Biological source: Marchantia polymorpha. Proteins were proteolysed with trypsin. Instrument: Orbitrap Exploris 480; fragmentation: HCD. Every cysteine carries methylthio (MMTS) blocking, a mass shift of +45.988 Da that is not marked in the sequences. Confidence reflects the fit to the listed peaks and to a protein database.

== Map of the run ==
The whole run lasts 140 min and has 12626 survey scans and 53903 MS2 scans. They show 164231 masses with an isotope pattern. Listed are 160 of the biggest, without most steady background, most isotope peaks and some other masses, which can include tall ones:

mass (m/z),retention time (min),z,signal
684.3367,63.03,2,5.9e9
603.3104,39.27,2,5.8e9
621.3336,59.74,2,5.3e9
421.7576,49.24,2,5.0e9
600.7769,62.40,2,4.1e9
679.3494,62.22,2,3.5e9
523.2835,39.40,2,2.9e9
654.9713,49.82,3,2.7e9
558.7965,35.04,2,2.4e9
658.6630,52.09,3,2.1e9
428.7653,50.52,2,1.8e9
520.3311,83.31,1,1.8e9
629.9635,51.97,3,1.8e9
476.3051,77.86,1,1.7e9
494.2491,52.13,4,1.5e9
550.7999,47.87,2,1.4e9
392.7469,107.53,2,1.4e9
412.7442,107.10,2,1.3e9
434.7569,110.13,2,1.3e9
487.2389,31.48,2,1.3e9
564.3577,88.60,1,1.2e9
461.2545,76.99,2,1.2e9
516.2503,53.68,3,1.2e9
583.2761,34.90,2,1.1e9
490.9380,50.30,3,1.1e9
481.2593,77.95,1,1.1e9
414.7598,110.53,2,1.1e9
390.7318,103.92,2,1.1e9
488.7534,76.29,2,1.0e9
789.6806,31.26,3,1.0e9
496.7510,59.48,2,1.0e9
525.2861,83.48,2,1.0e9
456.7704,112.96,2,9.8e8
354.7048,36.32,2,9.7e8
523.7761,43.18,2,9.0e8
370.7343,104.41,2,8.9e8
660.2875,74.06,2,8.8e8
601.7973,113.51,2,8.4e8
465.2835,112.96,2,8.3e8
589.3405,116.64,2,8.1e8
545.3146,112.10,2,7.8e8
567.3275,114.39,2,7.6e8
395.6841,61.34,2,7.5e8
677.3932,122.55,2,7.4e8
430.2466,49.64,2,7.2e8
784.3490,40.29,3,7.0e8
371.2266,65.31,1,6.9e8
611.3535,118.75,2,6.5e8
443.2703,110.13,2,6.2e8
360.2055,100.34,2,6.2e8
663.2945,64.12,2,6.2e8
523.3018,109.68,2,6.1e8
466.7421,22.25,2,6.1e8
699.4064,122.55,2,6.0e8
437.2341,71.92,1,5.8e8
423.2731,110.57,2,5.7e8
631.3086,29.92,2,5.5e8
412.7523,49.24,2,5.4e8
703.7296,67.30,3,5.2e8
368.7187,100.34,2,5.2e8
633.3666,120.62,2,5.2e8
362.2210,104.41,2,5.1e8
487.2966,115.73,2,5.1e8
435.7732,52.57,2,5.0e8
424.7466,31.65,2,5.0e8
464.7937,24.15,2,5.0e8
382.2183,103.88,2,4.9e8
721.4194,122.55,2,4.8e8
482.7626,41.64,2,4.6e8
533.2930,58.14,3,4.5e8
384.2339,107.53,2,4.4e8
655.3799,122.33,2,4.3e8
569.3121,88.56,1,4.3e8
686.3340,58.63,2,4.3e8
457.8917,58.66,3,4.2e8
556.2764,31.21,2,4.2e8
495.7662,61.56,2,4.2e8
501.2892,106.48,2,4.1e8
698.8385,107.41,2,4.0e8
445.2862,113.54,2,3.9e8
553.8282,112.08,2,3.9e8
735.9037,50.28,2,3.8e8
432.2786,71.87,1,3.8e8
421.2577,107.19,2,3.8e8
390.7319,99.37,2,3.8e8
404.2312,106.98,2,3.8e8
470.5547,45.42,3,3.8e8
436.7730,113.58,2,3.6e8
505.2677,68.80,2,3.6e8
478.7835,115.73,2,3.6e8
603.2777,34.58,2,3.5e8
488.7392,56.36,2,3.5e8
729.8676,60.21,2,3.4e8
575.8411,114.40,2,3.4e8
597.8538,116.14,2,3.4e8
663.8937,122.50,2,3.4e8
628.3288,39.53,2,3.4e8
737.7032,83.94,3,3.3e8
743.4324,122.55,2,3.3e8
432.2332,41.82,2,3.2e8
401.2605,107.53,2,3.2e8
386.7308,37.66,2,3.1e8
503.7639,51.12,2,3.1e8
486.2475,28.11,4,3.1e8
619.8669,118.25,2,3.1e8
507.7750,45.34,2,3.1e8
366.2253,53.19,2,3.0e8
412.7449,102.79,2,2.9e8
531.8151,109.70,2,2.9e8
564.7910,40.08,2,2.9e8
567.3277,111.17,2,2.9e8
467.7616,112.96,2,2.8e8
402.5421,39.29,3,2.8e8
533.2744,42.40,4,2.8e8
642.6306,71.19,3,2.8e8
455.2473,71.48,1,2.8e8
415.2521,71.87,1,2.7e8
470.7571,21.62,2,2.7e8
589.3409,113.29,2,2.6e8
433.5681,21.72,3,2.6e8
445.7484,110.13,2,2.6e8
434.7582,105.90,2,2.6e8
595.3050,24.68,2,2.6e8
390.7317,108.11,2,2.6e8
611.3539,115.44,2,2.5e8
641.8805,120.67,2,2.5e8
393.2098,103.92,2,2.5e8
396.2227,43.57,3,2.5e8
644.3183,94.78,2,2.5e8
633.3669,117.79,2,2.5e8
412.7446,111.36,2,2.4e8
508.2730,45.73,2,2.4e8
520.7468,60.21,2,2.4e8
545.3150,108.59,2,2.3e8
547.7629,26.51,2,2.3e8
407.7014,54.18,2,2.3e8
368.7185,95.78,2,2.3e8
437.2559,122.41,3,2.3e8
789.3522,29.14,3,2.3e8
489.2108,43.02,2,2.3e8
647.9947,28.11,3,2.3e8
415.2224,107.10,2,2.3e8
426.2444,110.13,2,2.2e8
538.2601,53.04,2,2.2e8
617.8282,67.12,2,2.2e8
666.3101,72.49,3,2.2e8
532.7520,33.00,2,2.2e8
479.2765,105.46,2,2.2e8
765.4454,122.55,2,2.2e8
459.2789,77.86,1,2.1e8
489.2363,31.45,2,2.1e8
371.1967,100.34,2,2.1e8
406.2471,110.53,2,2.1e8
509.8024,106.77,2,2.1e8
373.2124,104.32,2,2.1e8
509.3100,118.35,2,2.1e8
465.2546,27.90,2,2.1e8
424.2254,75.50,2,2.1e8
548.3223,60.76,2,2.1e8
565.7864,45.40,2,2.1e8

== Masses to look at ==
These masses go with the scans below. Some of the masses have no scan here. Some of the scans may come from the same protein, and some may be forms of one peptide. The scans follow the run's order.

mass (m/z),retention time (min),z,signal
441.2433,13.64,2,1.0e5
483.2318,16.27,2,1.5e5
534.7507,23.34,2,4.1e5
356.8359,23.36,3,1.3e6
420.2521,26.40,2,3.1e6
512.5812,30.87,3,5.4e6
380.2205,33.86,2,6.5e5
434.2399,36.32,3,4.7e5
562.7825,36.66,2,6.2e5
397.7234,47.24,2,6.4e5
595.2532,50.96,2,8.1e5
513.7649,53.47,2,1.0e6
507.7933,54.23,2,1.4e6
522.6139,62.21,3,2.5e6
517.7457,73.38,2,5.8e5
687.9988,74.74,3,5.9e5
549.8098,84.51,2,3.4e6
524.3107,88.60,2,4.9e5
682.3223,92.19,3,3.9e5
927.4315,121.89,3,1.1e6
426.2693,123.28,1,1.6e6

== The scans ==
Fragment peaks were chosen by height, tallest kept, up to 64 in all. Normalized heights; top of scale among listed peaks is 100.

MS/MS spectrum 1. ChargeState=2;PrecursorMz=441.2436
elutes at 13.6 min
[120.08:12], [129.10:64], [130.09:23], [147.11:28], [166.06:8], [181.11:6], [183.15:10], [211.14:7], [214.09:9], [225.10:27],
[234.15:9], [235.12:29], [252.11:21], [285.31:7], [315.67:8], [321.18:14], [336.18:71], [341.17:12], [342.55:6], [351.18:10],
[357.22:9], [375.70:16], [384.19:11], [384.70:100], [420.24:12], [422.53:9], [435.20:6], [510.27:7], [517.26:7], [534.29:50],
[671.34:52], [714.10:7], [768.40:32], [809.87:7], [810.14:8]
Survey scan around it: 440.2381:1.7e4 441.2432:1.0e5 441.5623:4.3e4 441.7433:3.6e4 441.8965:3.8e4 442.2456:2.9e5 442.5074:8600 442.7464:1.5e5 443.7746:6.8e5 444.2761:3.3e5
What each peak is:
y1: 147.11
y2: 234.15
y3: 321.18
y4: 420.24
y5: 534.29
y6: 671.34
y6++: 336.18
y7: 768.40
y7++: 384.70
b2: 211.14
y1-H2O: 129.10
y1-NH3: 130.09
y5-NH3: 517.26
y7-H2O++: 375.70
b6-H2O++: 315.67
a2: 183.15
int. PH: 235.12
int. HN: 252.11
int. HNV: 351.18
Putative peptide: IPHNVSSK
P(correct): 0.99
Close rivals: none in contention

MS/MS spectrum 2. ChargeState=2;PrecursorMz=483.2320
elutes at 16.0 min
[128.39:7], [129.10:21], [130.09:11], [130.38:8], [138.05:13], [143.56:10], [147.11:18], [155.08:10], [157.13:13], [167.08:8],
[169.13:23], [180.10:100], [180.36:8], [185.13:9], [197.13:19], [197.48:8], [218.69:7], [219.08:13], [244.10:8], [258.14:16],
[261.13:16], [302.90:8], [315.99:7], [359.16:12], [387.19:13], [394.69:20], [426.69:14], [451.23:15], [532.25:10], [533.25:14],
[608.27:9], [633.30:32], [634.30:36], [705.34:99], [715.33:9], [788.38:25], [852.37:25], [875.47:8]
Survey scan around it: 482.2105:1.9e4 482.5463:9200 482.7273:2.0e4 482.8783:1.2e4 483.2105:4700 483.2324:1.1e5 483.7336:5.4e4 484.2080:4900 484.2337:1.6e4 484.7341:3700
What each peak is:
y1: 147.11
y4: 533.25
y5: 634.30
y6: 705.34
y7: 852.37
y7++: 426.69
b2: 261.13
y1-H2O: 129.10
y1-NH3: 130.09
y2-H2O: 258.14
y3-NH3: 387.19
y7-CH4SO: 788.38
y7-CH4SO++: 394.69
b2-CH4SO: 197.13
precursor-CH4SO++: 451.23
int. TEQ: 359.16
Putative peptide: LM[+15.9949]ATEQEK
P(correct): 0.99
Close rivals: none in contention

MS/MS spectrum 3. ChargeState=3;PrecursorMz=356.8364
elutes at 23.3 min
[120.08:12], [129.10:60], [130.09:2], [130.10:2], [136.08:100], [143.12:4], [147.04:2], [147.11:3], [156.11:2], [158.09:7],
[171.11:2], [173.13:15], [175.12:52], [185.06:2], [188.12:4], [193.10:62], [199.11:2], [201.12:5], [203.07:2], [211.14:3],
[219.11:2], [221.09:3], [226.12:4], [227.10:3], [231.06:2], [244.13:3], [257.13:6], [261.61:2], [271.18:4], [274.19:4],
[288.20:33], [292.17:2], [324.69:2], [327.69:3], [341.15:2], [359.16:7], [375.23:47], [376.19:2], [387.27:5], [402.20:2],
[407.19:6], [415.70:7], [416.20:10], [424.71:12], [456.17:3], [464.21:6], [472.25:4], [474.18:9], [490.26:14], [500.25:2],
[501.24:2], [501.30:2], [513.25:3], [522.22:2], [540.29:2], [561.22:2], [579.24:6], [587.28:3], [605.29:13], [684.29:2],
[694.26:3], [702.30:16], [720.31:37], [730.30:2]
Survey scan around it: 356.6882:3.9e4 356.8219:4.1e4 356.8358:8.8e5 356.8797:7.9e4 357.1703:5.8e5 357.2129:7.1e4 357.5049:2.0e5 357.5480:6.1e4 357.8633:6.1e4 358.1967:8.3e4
What each peak is:
y1: 175.12
y2: 288.20
y3: 375.23
y3++: 188.12
y4: 490.26
y5: 605.29
y6: 720.31
y7++: 424.71
b2: 221.09
b4: 464.21
b5: 579.24
b6: 694.26
y1-NH3: 158.09
y2-NH3: 271.18
y4-H2O: 472.25
y5-H2O: 587.28
y6-H2O: 702.30
y7-H2O++: 415.70
y7-NH3++: 416.20
b5-H2O: 561.22
a2: 193.10
int. SI-CO: 173.13
int. DS-H2O: 185.06
int. SI: 201.12
int. DS: 203.07
int. DD: 231.06
int. KD: 244.13
int. YK: 292.17
int. KDD: 359.16
int. YKD: 407.19
int. KDDD: 474.18
int. YKDD: 522.22
immonium Y: 136.08
Putative peptide: GYKDDDSIR
P(correct): 0.99
Close rivals: none in contention

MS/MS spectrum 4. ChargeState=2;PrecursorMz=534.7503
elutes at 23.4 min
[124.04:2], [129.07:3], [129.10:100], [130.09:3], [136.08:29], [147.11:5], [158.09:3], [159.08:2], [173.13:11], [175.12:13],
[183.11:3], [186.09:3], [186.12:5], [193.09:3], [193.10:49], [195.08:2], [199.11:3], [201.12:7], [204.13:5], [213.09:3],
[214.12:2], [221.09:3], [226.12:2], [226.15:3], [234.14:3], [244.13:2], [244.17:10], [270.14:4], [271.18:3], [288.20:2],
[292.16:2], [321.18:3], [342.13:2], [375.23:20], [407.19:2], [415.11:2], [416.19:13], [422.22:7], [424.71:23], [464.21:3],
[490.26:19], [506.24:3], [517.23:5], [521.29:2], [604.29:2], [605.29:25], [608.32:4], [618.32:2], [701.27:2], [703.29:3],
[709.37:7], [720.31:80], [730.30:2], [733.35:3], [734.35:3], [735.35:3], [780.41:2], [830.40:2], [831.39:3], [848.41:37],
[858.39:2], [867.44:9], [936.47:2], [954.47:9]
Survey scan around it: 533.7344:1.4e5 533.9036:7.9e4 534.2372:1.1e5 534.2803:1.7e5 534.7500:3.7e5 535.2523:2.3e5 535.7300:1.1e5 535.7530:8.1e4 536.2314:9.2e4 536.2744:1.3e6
The same neutral mass as scan 3, in a different charge state and at about the same time. The peaks in common include that scan's b4, y1, y2, y3, y4, y5, y6 and y7++.
What each peak is:
y1: 175.12
y2: 288.20
y3: 375.23
y4: 490.26
y5: 605.29
y6: 720.31
y7: 848.41
y7++: 424.71
y8++: 506.24
b2: 221.09
b4: 464.21
y1-NH3: 158.09
y2-NH3: 271.18
y6-NH3: 703.29
y7-H2O: 830.40
y7-NH3: 831.39
y7-NH3++: 416.19
a2: 193.10
int. SI-CO: 173.13
int. SI-H2O: 183.11
int. SI: 201.12
int. KD: 244.13
int. YK: 292.16
int. YKD: 407.19
immonium Y: 136.08
Putative peptide: GYKDDDSIR
P(correct): 0.99
Close rivals: none in contention

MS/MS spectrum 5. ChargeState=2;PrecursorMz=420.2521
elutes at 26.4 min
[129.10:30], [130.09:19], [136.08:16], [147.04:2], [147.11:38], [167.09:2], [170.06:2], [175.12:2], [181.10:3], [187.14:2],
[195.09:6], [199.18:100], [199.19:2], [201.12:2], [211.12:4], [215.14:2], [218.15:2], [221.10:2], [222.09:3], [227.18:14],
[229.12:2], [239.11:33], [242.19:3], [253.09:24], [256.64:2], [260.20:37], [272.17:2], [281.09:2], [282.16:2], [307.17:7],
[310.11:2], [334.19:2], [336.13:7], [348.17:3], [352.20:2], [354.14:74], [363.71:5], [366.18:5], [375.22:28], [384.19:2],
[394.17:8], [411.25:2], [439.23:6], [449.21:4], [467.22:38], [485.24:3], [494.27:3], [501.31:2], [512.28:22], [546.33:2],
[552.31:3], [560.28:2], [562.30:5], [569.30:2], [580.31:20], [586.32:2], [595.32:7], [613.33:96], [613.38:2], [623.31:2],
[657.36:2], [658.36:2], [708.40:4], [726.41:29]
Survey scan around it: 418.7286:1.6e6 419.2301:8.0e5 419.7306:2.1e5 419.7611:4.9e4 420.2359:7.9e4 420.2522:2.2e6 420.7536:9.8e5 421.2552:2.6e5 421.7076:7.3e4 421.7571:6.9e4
What each peak is:
y1: 147.11
y2: 260.20
y3: 375.22
y4: 512.28
y4++: 256.64
y5: 613.33
y5++: 307.17
y6: 726.41
y6++: 363.71
b2: 227.18
b5: 580.31
y1-H2O: 129.10
y1-NH3: 130.09
y2-H2O: 242.19
y4-H2O: 494.27
y5-H2O: 595.32
y6-H2O: 708.40
b5-H2O: 562.30
a2: 199.18
a5: 552.31
precursor-H2O++: 411.25
int. IT-CO: 187.14
int. DL-CO: 201.12
int. TH-CO: 211.12
int. IT: 215.14
int. TH-H2O: 221.10
int. DL: 229.12
int. TH: 239.11
int. HD: 253.09
int. ITH-H2O: 334.19
int. THD-H2O: 336.13
int. ITH: 352.20
int. THD: 354.14
int. HDL: 366.18
int. ITHD: 467.22
Putative peptide: LITHDLK
P(correct): 0.99
Close rivals: none in contention

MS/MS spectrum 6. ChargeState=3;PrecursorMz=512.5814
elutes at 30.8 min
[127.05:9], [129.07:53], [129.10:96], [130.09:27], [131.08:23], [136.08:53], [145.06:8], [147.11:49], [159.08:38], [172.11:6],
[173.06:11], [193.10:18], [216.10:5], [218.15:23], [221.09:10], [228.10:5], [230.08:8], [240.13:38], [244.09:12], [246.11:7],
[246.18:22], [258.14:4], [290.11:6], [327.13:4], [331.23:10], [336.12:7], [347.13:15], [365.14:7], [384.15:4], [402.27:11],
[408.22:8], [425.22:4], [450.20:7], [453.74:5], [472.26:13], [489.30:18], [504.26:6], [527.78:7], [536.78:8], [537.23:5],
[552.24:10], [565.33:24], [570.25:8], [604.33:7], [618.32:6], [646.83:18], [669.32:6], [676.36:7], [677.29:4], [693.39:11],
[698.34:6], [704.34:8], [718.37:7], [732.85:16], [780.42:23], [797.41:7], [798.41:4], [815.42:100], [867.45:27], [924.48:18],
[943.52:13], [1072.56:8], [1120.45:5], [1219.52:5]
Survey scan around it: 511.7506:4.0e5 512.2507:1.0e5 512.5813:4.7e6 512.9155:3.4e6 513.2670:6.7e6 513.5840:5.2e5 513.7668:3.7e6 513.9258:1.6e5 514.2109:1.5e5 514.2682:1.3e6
What each peak is:
y1: 147.11
y2: 246.18
y5: 489.30
y6: 604.33
y7: 718.37
y8: 815.42
y8++: 408.22
y9: 943.52
y9++: 472.26
y10: 1072.56
y10++: 536.78
y11++: 618.32
y12++: 646.83
y13++: 704.34
y14++: 732.85
b2: 129.07
b3: 244.09
y1-H2O: 129.10
y1-NH3: 130.09
y8-H2O: 797.41
y10-H2O++: 527.78
a3: 216.10
int. GS-H2O: 127.05
int. GS: 145.06
int. GD: 173.06
int. GY-CO: 193.10
int. GY: 221.09
int. ND: 230.08
int. EK-H2O: 240.13
int. EK: 258.14
int. PND: 327.13
int. DGY: 336.12
int. PNDG: 384.15
int. PNDGSV: 570.25
immonium Y: 136.08
Putative peptide: AGDGYEKPNDGSVVK
P(correct): 0.99
Close rivals: none in contention
Probable co-eluting peptide: TGSSQYAIAK, 2+, precursor 513.27. Ions: b2 159.08, y2 218.15, b3 246.11, y3 331.23, y4 402.27, y5 565.33, y6 693.39, y7 780.42, y8 867.45, y9 924.48

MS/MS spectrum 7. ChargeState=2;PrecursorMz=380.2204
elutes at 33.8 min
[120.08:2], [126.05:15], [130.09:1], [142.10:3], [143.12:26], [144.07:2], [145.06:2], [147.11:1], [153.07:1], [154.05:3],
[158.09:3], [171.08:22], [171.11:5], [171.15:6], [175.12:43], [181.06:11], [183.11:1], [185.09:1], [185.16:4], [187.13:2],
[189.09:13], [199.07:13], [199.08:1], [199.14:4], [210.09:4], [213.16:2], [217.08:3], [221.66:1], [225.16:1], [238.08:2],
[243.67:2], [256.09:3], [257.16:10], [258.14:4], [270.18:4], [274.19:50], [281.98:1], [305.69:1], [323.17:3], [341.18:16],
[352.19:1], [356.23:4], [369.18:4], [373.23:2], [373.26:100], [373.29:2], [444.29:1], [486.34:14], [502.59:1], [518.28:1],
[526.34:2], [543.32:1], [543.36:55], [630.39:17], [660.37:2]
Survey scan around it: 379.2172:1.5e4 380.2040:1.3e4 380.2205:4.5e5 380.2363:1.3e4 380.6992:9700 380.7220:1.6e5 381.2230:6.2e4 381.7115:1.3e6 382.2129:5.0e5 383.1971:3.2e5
What each peak is:
y1: 175.12
y2: 274.19
y3: 373.26
y4: 486.34
y4++: 243.67
y5: 543.36
y6: 630.39
b2: 217.08
y1-NH3: 158.09
y2-NH3: 257.16
y3-NH3: 356.23
y5-NH3: 526.34
b2-H2O: 199.07
b3-H2O: 256.09
b4-H2O: 369.18
a2: 189.09
int. GL-CO: 143.12
int. SG: 145.06
int. GL: 171.11
int. VV-CO: 171.15
int. LV-CO: 185.16
int. VV: 199.14
int. LV: 213.16
int. SGL: 258.14
int. GLV: 270.18
Putative peptide: ESGLVVR
P(correct): 0.99
Close rivals: none in contention

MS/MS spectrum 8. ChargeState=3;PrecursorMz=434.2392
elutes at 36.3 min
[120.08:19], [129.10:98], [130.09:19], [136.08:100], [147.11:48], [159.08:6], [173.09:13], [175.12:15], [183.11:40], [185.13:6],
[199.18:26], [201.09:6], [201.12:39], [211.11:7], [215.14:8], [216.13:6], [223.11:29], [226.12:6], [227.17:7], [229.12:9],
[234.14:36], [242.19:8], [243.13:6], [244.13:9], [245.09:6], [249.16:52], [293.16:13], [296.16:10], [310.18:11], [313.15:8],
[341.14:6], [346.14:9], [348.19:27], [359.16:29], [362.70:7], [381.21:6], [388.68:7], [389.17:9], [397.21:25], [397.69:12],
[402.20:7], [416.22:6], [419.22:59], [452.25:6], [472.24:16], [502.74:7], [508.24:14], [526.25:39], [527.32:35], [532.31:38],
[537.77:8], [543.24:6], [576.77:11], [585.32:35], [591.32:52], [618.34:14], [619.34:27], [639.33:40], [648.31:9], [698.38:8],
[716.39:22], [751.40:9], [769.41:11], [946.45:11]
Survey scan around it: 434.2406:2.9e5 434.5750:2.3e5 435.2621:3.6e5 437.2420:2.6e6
What each peak is:
y1: 147.11
y2: 234.14
y3: 348.19
y4: 419.22
y5: 532.31
y6: 619.34
y6++: 310.18
y7: 716.39
y8++: 416.22
y9: 946.45
y10++: 537.77
b2: 227.17
b5: 585.32
b5++: 293.16
b7: 769.41
y1-H2O: 129.10
y1-NH3: 130.09
y2-H2O: 216.13
y4-NH3: 402.20
y7-H2O: 698.38
b7-H2O: 751.40
a2: 199.18
int. KDD: 359.16
int. LKDD: 472.24
Putative peptide: LLKDDPSLANSK
P(correct): 0.99
Close rivals: none in contention

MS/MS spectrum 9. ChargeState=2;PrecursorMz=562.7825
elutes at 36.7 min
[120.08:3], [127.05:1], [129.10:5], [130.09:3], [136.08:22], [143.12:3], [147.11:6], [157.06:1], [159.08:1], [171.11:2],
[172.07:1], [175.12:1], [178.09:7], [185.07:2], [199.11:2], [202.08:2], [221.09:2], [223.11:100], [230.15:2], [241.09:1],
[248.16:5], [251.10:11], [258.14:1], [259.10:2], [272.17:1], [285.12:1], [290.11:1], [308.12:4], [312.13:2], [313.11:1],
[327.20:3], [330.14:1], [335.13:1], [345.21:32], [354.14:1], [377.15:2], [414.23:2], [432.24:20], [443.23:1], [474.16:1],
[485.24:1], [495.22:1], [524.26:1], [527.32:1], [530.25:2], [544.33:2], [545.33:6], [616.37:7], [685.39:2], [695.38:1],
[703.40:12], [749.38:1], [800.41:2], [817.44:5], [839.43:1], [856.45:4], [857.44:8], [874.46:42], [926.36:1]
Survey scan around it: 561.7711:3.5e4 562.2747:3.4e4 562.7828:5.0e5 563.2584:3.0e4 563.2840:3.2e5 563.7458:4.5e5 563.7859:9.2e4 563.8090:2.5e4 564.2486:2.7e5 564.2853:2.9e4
What each peak is:
y1: 147.11
y2: 248.16
y3: 345.21
y4: 432.24
y5: 545.33
y6: 616.37
y7: 703.40
y8: 817.44
y9: 874.46
b2: 251.10
b3: 308.12
y1-H2O: 129.10
y1-NH3: 130.09
y2-H2O: 230.15
y3-H2O: 327.20
y4-H2O: 414.23
y5-H2O: 527.32
y7-H2O: 685.39
y8-NH3: 800.41
y9-H2O: 856.45
y9-NH3: 857.44
b3-H2O: 290.11
a2: 223.11
int. SA: 159.08
int. PT-CO: 171.11
int. GN: 172.07
int. PT: 199.11
int. NS: 202.08
int. YG: 221.09
int. GNS-H2O: 241.09
int. GNS: 259.10
int. GNSA: 330.14
int. YGN: 335.13
immonium Y: 136.08
Putative peptide: SYGNSALSPTK
P(correct): 0.99
Close rivals: none in contention

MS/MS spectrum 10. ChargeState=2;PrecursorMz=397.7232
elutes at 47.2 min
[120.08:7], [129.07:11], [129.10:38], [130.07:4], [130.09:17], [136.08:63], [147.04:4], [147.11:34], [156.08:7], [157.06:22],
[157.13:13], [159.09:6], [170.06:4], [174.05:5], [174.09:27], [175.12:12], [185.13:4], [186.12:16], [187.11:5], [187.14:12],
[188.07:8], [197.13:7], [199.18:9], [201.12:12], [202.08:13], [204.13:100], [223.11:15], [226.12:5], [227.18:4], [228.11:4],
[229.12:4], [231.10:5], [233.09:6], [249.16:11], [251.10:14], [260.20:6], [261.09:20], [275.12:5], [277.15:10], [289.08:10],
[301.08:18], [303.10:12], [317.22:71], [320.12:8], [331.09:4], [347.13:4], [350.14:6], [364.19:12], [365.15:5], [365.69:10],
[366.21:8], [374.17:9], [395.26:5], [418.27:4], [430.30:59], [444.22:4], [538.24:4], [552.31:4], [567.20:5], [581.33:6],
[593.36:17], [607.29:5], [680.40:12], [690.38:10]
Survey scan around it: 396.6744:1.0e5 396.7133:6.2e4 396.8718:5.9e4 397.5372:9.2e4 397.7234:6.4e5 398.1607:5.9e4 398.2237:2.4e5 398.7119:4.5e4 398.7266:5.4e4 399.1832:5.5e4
What each peak is:
y1: 147.11
y2: 204.13
y3: 317.22
y4: 430.30
y5: 593.36
y6: 680.40
b2: 202.08
b3: 365.15
y1-H2O: 129.10
y1-NH3: 130.09
y2-H2O: 186.12
y2-NH3: 187.11
b3-H2O: 347.13
a2: 174.09
int. LL-CO: 199.18
int. SY-CO: 223.11
int. LL: 227.18
int. SY-H2O: 233.09
int. YL-CO: 249.16
int. SY: 251.10
int. YL: 277.15
int. SYL: 364.19
immonium Y: 136.08
Putative peptide: NSYLLGK
P(correct): 0.99
Close rivals: none in contention

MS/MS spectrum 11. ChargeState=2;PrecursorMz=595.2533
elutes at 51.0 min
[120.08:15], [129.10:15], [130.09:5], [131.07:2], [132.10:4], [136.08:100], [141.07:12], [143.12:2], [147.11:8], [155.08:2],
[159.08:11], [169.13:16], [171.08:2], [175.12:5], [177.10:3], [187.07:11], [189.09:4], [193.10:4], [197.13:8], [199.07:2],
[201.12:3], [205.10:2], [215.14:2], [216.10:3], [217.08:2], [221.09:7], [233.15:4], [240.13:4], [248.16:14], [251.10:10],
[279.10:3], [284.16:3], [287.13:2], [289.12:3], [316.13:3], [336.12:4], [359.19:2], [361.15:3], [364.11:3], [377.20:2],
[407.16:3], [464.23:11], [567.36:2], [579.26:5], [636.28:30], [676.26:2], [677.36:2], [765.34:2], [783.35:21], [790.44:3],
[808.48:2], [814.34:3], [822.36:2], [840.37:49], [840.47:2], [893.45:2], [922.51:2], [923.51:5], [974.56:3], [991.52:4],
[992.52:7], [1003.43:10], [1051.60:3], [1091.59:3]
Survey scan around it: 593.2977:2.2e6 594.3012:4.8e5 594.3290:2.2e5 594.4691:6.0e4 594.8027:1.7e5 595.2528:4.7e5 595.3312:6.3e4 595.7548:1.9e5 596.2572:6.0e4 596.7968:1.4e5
What each peak is:
y1: 147.11
y2: 248.16
y3: 377.20
y4: 464.23
y5: 579.26
y6: 636.28
y7: 783.35
y8: 840.37
y9: 1003.43
b2: 187.07
b4: 407.16
y1-H2O: 129.10
y1-NH3: 130.09
y3-H2O: 359.19
y7-H2O: 765.34
y8-H2O: 822.36
a2: 159.08
int. GF-CO: 177.10
int. SE-CO: 189.09
int. YG-CO: 193.10
int. SE-H2O: 199.07
int. GF: 205.10
int. SE: 217.08
int. YG: 221.09
int. DY-CO: 251.10
int. DY: 279.10
int. DYG: 336.12
immonium F: 120.08
immonium Y: 136.08
Putative peptide: ADYGFGDSETK
P(correct): 0.99
Close rivals: none in contention

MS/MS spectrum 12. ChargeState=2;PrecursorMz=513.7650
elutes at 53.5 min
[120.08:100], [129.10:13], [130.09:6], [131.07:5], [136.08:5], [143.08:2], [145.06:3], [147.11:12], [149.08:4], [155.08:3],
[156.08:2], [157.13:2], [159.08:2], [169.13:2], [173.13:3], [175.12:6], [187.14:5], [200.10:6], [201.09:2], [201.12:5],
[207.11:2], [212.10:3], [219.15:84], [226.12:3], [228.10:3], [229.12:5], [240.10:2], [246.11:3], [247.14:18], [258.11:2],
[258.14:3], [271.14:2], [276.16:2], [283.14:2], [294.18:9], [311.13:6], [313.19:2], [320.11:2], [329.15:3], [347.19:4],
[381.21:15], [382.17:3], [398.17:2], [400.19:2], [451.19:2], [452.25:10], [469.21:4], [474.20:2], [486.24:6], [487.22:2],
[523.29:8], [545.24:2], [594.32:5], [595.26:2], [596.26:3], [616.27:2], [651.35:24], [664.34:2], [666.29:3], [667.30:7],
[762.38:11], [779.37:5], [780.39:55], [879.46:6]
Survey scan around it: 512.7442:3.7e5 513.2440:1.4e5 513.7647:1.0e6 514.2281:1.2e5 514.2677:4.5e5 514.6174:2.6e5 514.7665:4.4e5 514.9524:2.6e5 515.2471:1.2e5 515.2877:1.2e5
What each peak is:
y1: 147.11
y2: 294.18
y3: 381.21
y4: 452.25
y5: 523.29
y6: 594.32
y7: 651.35
y8: 780.39
y9: 879.46
b2: 247.14
y1-H2O: 129.10
y1-NH3: 130.09
y8-H2O: 762.38
a2: 219.15
int. AA: 143.08
int. AS: 159.08
int. GAA: 200.10
int. VE-CO: 201.12
int. VE: 229.12
int. EGA-H2O: 240.10
int. EGA: 258.11
int. GAAA: 271.14
int. EGAA: 329.15
immonium F: 120.08
Putative peptide: FVEGAAASFK
P(correct): 0.99
Close rivals: none in contention

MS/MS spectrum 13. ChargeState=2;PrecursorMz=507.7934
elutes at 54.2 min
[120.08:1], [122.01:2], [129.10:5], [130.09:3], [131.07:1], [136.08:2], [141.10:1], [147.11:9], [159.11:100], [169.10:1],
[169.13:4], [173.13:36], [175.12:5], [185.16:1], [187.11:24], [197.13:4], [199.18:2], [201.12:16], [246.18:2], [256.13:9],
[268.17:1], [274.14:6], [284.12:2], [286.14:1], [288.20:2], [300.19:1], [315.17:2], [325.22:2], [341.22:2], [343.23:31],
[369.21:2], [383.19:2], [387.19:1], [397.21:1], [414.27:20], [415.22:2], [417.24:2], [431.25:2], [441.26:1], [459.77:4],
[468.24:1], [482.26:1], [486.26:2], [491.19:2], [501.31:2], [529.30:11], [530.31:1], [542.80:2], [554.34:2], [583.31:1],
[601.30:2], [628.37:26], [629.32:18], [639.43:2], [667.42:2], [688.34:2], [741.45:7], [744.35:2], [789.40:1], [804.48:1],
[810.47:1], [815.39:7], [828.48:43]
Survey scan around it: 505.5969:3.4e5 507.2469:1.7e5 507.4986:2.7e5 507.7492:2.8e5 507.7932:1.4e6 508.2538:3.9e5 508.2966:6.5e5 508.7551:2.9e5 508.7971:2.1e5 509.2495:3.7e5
What each peak is:
y1: 147.11
y2: 246.18
y3: 343.23
y4: 414.27
y5: 529.30
y6: 628.37
y7: 741.45
y8: 828.48
b2: 187.11
b3: 274.14
y1-H2O: 129.10
y1-NH3: 130.09
y3-H2O: 325.22
y8-H2O: 810.47
b2-H2O: 169.10
b3-H2O: 256.13
b4-H2O: 369.21
b6-H2O: 583.31
a2: 159.11
int. PV-CO: 169.13
int. SI-CO: 173.13
int. PV: 197.13
int. SI: 201.12
int. APV: 268.17
int. DAP: 284.12
int. VDA: 286.14
int. VSI: 300.19
int. VDAP: 383.19
int. SIVD: 415.22
Putative peptide: SVSIVDAPVK
P(correct): 0.99
Close rivals: none in contention

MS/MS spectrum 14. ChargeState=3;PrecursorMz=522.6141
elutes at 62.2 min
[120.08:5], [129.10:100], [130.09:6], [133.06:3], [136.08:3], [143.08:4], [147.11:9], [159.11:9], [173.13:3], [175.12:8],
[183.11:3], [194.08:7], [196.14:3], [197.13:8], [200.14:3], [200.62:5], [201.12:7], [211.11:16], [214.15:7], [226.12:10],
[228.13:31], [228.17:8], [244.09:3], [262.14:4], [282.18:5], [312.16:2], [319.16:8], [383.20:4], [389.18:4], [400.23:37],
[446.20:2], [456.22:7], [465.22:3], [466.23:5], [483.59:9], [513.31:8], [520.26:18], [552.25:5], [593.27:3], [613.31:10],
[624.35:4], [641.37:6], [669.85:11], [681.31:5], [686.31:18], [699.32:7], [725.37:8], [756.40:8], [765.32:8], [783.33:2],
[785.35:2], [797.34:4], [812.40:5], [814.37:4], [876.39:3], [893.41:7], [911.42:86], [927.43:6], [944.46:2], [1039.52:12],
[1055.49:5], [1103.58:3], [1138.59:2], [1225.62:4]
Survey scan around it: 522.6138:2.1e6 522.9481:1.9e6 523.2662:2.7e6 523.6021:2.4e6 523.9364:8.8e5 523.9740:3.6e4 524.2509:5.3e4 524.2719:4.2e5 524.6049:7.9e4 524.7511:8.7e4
What each peak is:
y1: 147.11
y2: 262.14
y3: 319.16
y4: 466.23
y6: 686.31
y7: 814.37
y8: 911.42
y8++: 456.22
y9: 1039.52
y9++: 520.26
y10: 1138.59
y11: 1225.62
y11++: 613.31
y12++: 669.85
b2: 228.13
b11++: 624.35
y1-H2O: 129.10
y1-NH3: 130.09
y7-NH3: 797.34
y8-H2O: 893.41
y13-NH3++: 725.37
b2-NH3: 211.11
a2: 200.14
int. LS-CO: 173.13
int. LS-H2O: 183.11
int. LS: 201.12
int. PQ: 226.12
int. VK: 228.17
int. PQY: 389.18
int. PQYG: 446.20
int. PQYGF: 593.27
immonium F: 120.08
immonium Y: 136.08
Putative peptide: VQLSVKPQYGFGDK
P(correct): 0.99
Close rivals: none in contention
Probable co-eluting peptide: AANAHSFIDQLPQR, 3+, precursor 523.27. Ions: b2 143.08, y1 175.12, y3 400.23, b5 465.22, y4 513.31, b6 552.25, y5 641.37, b7 699.32, y6 756.40, b8 812.40, b9 927.43, b10 1055.49, y9 1103.58

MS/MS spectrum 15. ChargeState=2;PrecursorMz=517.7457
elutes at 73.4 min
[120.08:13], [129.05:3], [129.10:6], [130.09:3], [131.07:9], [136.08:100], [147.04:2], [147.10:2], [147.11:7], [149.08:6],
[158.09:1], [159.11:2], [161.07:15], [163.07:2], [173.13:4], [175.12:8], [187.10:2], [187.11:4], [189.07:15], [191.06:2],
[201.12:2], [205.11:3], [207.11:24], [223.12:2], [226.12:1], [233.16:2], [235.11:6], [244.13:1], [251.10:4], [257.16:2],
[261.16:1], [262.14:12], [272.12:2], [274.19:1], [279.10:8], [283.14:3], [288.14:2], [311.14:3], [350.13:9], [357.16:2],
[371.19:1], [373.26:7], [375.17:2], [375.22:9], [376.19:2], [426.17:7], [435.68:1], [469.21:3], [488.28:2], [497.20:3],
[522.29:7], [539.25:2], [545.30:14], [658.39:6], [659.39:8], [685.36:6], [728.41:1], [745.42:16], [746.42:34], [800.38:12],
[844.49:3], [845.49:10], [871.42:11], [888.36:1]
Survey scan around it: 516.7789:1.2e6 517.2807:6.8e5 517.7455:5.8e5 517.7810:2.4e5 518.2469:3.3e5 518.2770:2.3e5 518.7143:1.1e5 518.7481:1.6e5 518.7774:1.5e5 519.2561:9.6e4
What each peak is:
y1: 147.11
y2: 262.14
y3: 375.22
y4: 522.29
y5: 685.36
y6: 800.38
y7: 871.42
b2: 235.11
b3: 350.13
y1-H2O: 129.10
y1-NH3: 130.09
y2-H2O: 244.13
a2: 207.11
int. FL-CO: 233.16
int. DY-CO: 251.10
int. FL: 261.16
int. DY: 279.10
int. YF-CO: 283.14
int. YF: 311.14
int. DYF: 426.17
int. ADYF: 497.20
int. DYFL: 539.25
immonium F: 120.08
immonium Y: 136.08
Putative peptide: YADYFLDK
P(correct): 0.99
Close rivals: none in contention

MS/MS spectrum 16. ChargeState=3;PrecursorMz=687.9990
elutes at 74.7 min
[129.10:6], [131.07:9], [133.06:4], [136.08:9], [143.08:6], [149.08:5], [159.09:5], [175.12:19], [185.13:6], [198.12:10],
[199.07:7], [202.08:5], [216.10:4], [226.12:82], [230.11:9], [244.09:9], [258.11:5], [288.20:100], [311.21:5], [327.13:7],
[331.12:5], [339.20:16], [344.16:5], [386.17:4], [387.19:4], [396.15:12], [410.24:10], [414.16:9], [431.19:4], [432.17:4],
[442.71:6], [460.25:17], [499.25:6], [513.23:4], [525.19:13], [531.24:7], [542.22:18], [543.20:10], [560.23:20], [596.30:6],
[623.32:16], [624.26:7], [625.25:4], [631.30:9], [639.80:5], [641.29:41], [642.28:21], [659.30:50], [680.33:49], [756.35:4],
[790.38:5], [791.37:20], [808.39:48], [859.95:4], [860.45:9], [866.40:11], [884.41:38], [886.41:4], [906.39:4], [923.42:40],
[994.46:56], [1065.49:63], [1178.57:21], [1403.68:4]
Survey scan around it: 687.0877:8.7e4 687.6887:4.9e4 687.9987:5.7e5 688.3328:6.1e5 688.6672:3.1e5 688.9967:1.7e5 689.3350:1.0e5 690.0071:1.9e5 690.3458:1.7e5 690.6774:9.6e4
What each peak is:
y1: 175.12
y2: 288.20
y4: 460.25
y5: 623.32
y6: 680.33
y7: 808.39
y8: 923.42
y9: 994.46
y10: 1065.49
y11: 1178.57
y13: 1403.68
b2: 230.11
b3: 344.16
b4: 431.19
b5: 560.23
b6: 659.30
b7: 756.35
b8: 884.41
y7-H2O: 790.38
y7-NH3: 791.37
y8-NH3: 906.39
b3-NH3: 327.13
b4-NH3: 414.16
b5-H2O: 542.22
b5-NH3: 543.20
b6-H2O: 641.29
b6-NH3: 642.28
b8-H2O: 866.40
a6: 631.30
int. AA: 143.08
int. IA: 185.13
int. PQ-CO: 198.12
int. NS: 202.08
int. TN: 216.10
int. PQ: 226.12
int. DQ: 244.09
int. AAD: 258.11
int. NSE: 331.12
int. PQI: 339.20
int. AADQ: 386.17
int. PQIA: 410.24
int. TNSE: 432.17
int. PQIAAD: 596.30
immonium Y: 136.08
Putative peptide: QTNSEVPQIAADQGYGDIR
P(correct): 0.99
Close rivals: none in contention

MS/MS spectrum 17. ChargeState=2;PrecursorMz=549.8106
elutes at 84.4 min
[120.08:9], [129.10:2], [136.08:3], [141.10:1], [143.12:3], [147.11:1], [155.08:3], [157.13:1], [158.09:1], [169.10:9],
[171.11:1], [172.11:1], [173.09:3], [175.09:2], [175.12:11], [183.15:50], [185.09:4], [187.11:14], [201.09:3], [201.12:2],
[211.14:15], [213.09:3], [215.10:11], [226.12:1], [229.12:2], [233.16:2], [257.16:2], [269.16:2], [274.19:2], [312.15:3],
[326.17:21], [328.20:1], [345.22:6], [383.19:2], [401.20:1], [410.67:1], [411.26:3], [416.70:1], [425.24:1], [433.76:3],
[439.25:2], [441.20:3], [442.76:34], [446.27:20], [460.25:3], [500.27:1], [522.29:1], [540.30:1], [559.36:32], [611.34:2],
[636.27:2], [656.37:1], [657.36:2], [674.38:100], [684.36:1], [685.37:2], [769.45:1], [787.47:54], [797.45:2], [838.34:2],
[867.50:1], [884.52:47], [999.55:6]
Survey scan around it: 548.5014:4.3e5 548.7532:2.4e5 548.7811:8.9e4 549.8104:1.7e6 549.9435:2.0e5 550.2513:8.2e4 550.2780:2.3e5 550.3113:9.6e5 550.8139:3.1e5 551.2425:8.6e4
What each peak is:
y1: 175.12
y2: 274.19
y3: 345.22
y4: 446.27
y5: 559.36
y6: 674.38
y7: 787.47
y8: 884.52
y8++: 442.76
y9: 999.55
y9++: 500.27
b2: 215.10
b3: 312.15
b4: 425.24
y1-NH3: 158.09
y2-NH3: 257.16
y3-NH3: 328.20
y6-H2O: 656.37
y6-NH3: 657.36
y7-H2O: 769.45
y8-NH3: 867.50
y8-H2O++: 433.76
a2: 187.11
int. AV-CO: 143.12
int. TA-H2O: 155.08
int. AV: 171.11
int. TA: 173.09
int. PL-CO: 183.15
int. DP-CO: 185.09
int. LD-CO: 201.12
int. PL: 211.14
int. DP: 213.09
int. LD: 229.12
int. DPL: 326.17
int. DLTA: 401.20
int. PLDL: 439.25
int. DPLD: 441.20
int. PLDLT: 540.30
int. PLDLTA: 611.34
Putative peptide: VDPLDLTAVR
P(correct): 0.99
Close rivals: none in contention

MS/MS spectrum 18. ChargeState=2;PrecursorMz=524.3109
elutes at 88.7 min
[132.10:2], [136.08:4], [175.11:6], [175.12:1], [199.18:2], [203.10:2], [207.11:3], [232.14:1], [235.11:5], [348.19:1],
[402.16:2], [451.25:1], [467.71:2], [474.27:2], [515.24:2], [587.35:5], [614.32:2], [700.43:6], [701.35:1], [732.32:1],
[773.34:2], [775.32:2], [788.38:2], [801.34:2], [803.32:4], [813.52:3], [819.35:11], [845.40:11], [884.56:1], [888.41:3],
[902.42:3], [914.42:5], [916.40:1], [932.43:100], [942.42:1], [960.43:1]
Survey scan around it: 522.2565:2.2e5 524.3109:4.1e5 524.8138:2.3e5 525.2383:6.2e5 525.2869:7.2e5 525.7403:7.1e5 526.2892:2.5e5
What each peak is:
y1: 175.12
y2: 232.14
y4: 474.27
y5: 587.35
y6: 700.43
y7: 813.52
y8: 884.56
b2: 235.11
b3: 348.19
a2: 207.11
immonium Y: 136.08
Putative peptide: YAIILLEGR
P(correct): 0.99
Close rivals: none in contention

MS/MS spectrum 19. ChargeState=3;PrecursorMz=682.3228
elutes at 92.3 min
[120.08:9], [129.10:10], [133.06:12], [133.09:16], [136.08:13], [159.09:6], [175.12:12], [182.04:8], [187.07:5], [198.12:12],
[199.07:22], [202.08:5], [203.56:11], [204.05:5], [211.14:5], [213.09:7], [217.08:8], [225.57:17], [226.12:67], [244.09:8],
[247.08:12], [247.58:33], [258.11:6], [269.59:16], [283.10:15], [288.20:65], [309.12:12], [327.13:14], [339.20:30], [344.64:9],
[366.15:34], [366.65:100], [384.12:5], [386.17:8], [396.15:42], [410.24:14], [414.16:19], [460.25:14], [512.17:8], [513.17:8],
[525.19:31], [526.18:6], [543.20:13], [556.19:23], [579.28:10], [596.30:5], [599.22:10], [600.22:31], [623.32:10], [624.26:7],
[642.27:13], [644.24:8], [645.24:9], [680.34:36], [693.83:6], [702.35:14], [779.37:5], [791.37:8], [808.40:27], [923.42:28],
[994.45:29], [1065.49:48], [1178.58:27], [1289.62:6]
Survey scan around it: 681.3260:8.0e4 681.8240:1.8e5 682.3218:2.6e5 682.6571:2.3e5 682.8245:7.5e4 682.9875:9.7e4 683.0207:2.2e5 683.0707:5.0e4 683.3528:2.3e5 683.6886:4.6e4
Compared with scan 16, this peptide measures about 17.03 Da lighter. Recurring here: that scan's y4, y5, y6, y7, y8, y9, y10 and y11. Moved by the same mass: that scan's b2 to 213.09, b3 to 327.13, b4 to 414.16, b5 to 543.20, b6 to 642.27.
What each peak is:
y1: 175.12
y2: 288.20
y4: 460.25
y5: 623.32
y6: 680.34
y7: 808.40
y8: 923.42
y9: 994.45
y10: 1065.49
y11: 1178.58
y13++: 702.35
b2: 213.09
b3: 327.13
b4: 414.16
b5: 543.20
b6: 642.27
y7-NH3: 791.37
y12-NH3: 1289.62
y13-NH3++: 693.83
b3-H2O: 309.12
b4-H2O: 396.15
b5-H2O: 525.19
b5-NH3: 526.18
b6-H2O: 624.26
a4: 386.17
int. AD: 187.07
int. PQ-CO: 198.12
int. SE-H2O: 199.07
int. NS: 202.08
int. SE: 217.08
int. PQ: 226.12
int. DQ: 244.09
int. AAD: 258.11
int. PQI: 339.20
int. PQIA: 410.24
int. PQIAAD: 596.30
immonium Y: 136.08
Putative peptide: [-17.0265]-QTNSEVPQIAADQGYGDIR
P(correct): 0.99
Close rivals: none in contention

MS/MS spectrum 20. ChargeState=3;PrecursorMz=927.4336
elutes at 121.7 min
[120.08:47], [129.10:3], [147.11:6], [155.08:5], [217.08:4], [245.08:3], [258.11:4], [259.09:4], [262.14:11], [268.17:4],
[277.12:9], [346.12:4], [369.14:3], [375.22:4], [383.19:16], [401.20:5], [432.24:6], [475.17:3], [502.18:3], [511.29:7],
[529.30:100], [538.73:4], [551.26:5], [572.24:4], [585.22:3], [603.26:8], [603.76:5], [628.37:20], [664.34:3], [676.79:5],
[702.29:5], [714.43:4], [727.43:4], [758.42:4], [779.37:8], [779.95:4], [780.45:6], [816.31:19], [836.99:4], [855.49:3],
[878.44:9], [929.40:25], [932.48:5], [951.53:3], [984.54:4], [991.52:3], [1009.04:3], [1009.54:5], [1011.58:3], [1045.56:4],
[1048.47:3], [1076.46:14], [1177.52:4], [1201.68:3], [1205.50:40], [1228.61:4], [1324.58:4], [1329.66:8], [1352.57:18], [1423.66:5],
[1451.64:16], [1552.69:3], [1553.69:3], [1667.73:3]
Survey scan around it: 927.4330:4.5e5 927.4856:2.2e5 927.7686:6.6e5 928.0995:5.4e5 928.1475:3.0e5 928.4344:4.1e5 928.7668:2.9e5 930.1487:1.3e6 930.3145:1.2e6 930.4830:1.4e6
What each peak is:
y1: 147.11
y2: 262.14
y3: 375.22
y4: 432.24
y5: 529.30
y6: 628.37
y7: 727.43
y8: 855.49
y9: 984.54
y11: 1228.61
y12: 1329.66
b5: 572.24
b7: 816.31
b8: 929.40
b9: 1076.46
b9++: 538.73
b10: 1205.50
b11: 1352.57
b11++: 676.79
b12: 1451.64
b13: 1552.69
b14: 1667.73
y1-H2O: 129.10
y5-H2O: 511.29
a9: 1048.47
a10: 1177.52
a11: 1324.58
a12: 1423.66
int. PG: 155.08
int. TD: 217.08
int. DE: 245.08
int. EQ: 258.11
int. EE: 259.09
int. PGL: 268.17
int. FE: 277.12
int. TDE: 346.12
int. PGLD: 383.19
int. TDEE: 475.17
int. DEEQ: 502.18
immonium F: 120.08
b13 13C: 1553.69
Putative peptide: RGQDDEDLFEFVTDEEQVVPGLDK
P(correct): 0.99
Close rivals: none in contention

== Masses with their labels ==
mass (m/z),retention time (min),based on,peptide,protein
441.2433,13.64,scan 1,IPHNVSSK,Uncharacterized protein (A0A176WEW8)
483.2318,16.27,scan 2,LM[+15.9949]ATEQEK,Uncharacterized protein (A0A176WEW8)
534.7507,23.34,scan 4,GYKDDDSIR,Uncharacterized protein (A0A176WEW8)
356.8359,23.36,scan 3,GYKDDDSIR,Uncharacterized protein (A0A176WEW8)
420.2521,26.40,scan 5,LITHDLK,Uncharacterized protein (A0A176WEW8)
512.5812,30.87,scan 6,AGDGYEKPNDGSVVK,peptidylprolyl isomerase (A0A176W7I9)
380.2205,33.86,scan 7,ESGLVVR,Uncharacterized protein (A0A176WEW8)
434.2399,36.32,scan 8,LLKDDPSLANSK,non-specific serine/threonine protein kinase (A0A176VUW8)
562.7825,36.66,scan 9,SYGNSALSPTK,Uncharacterized protein (A0A176WEW8)
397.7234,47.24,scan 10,NSYLLGK,23 kDa subunit of oxygen evolving system of photosystem II (A0A176WBP4)
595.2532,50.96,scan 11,ADYGFGDSETK,peptidylprolyl isomerase (A0A176W7I9)
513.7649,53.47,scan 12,FVEGAAASFK,23 kDa subunit of oxygen evolving system of photosystem II (A0A176WBP4)
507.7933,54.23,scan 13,SVSIVDAPVK,23 kDa subunit of oxygen evolving system of photosystem II (A0A176WBP4)
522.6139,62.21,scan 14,VQLSVKPQYGFGDK,peptidylprolyl isomerase (A0A176W7I9)
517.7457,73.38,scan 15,YADYFLDK,Uncharacterized protein (A0A176WEW8)
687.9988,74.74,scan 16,QTNSEVPQIAADQGYGDIR,Uncharacterized protein (A0A176WEW8)
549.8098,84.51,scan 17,VDPLDLTAVR,Uncharacterized protein (A0A176WEW8)
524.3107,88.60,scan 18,YAIILLEGR,Uncharacterized protein (A0A176WEW8)
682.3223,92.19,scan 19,[-17.0265]-QTNSEVPQIAADQGYGDIR,Uncharacterized protein (A0A176WEW8)
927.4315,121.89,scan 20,RGQDDEDLFEFVTDEEQVVPGLDK,peptidylprolyl isomerase (A0A176W7I9)
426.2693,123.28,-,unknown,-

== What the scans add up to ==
- Scans 1, 2, 3, 4, 5, 7, 9, 15, 16, 17, 18 and 19: 10 peptides of Uncharacterized protein (AXG93_3384s1030, A0A176WEW8). These scans cover residues 57-63, 206-216, 307-314, 400-409, 480-498, 560-568, 794-800, 922-930, 1021-1028 and 1221-1228 of its 1279 residues.
- Scans 6, 11, 14 and 20: 4 peptides of peptidylprolyl isomerase (AXG93_2490s1560, A0A176W7I9). These scans cover residues 229-242, 287-301, 317-340 and 357-367 of its 579 residues.
- Scans 10, 12 and 13: 3 peptides of 23 kDa subunit of oxygen evolving system of photosystem II (AXG93_509s1070, A0A176WBP4). These scans cover residues 157-166, 181-187 and 272-281 of its 283 residues.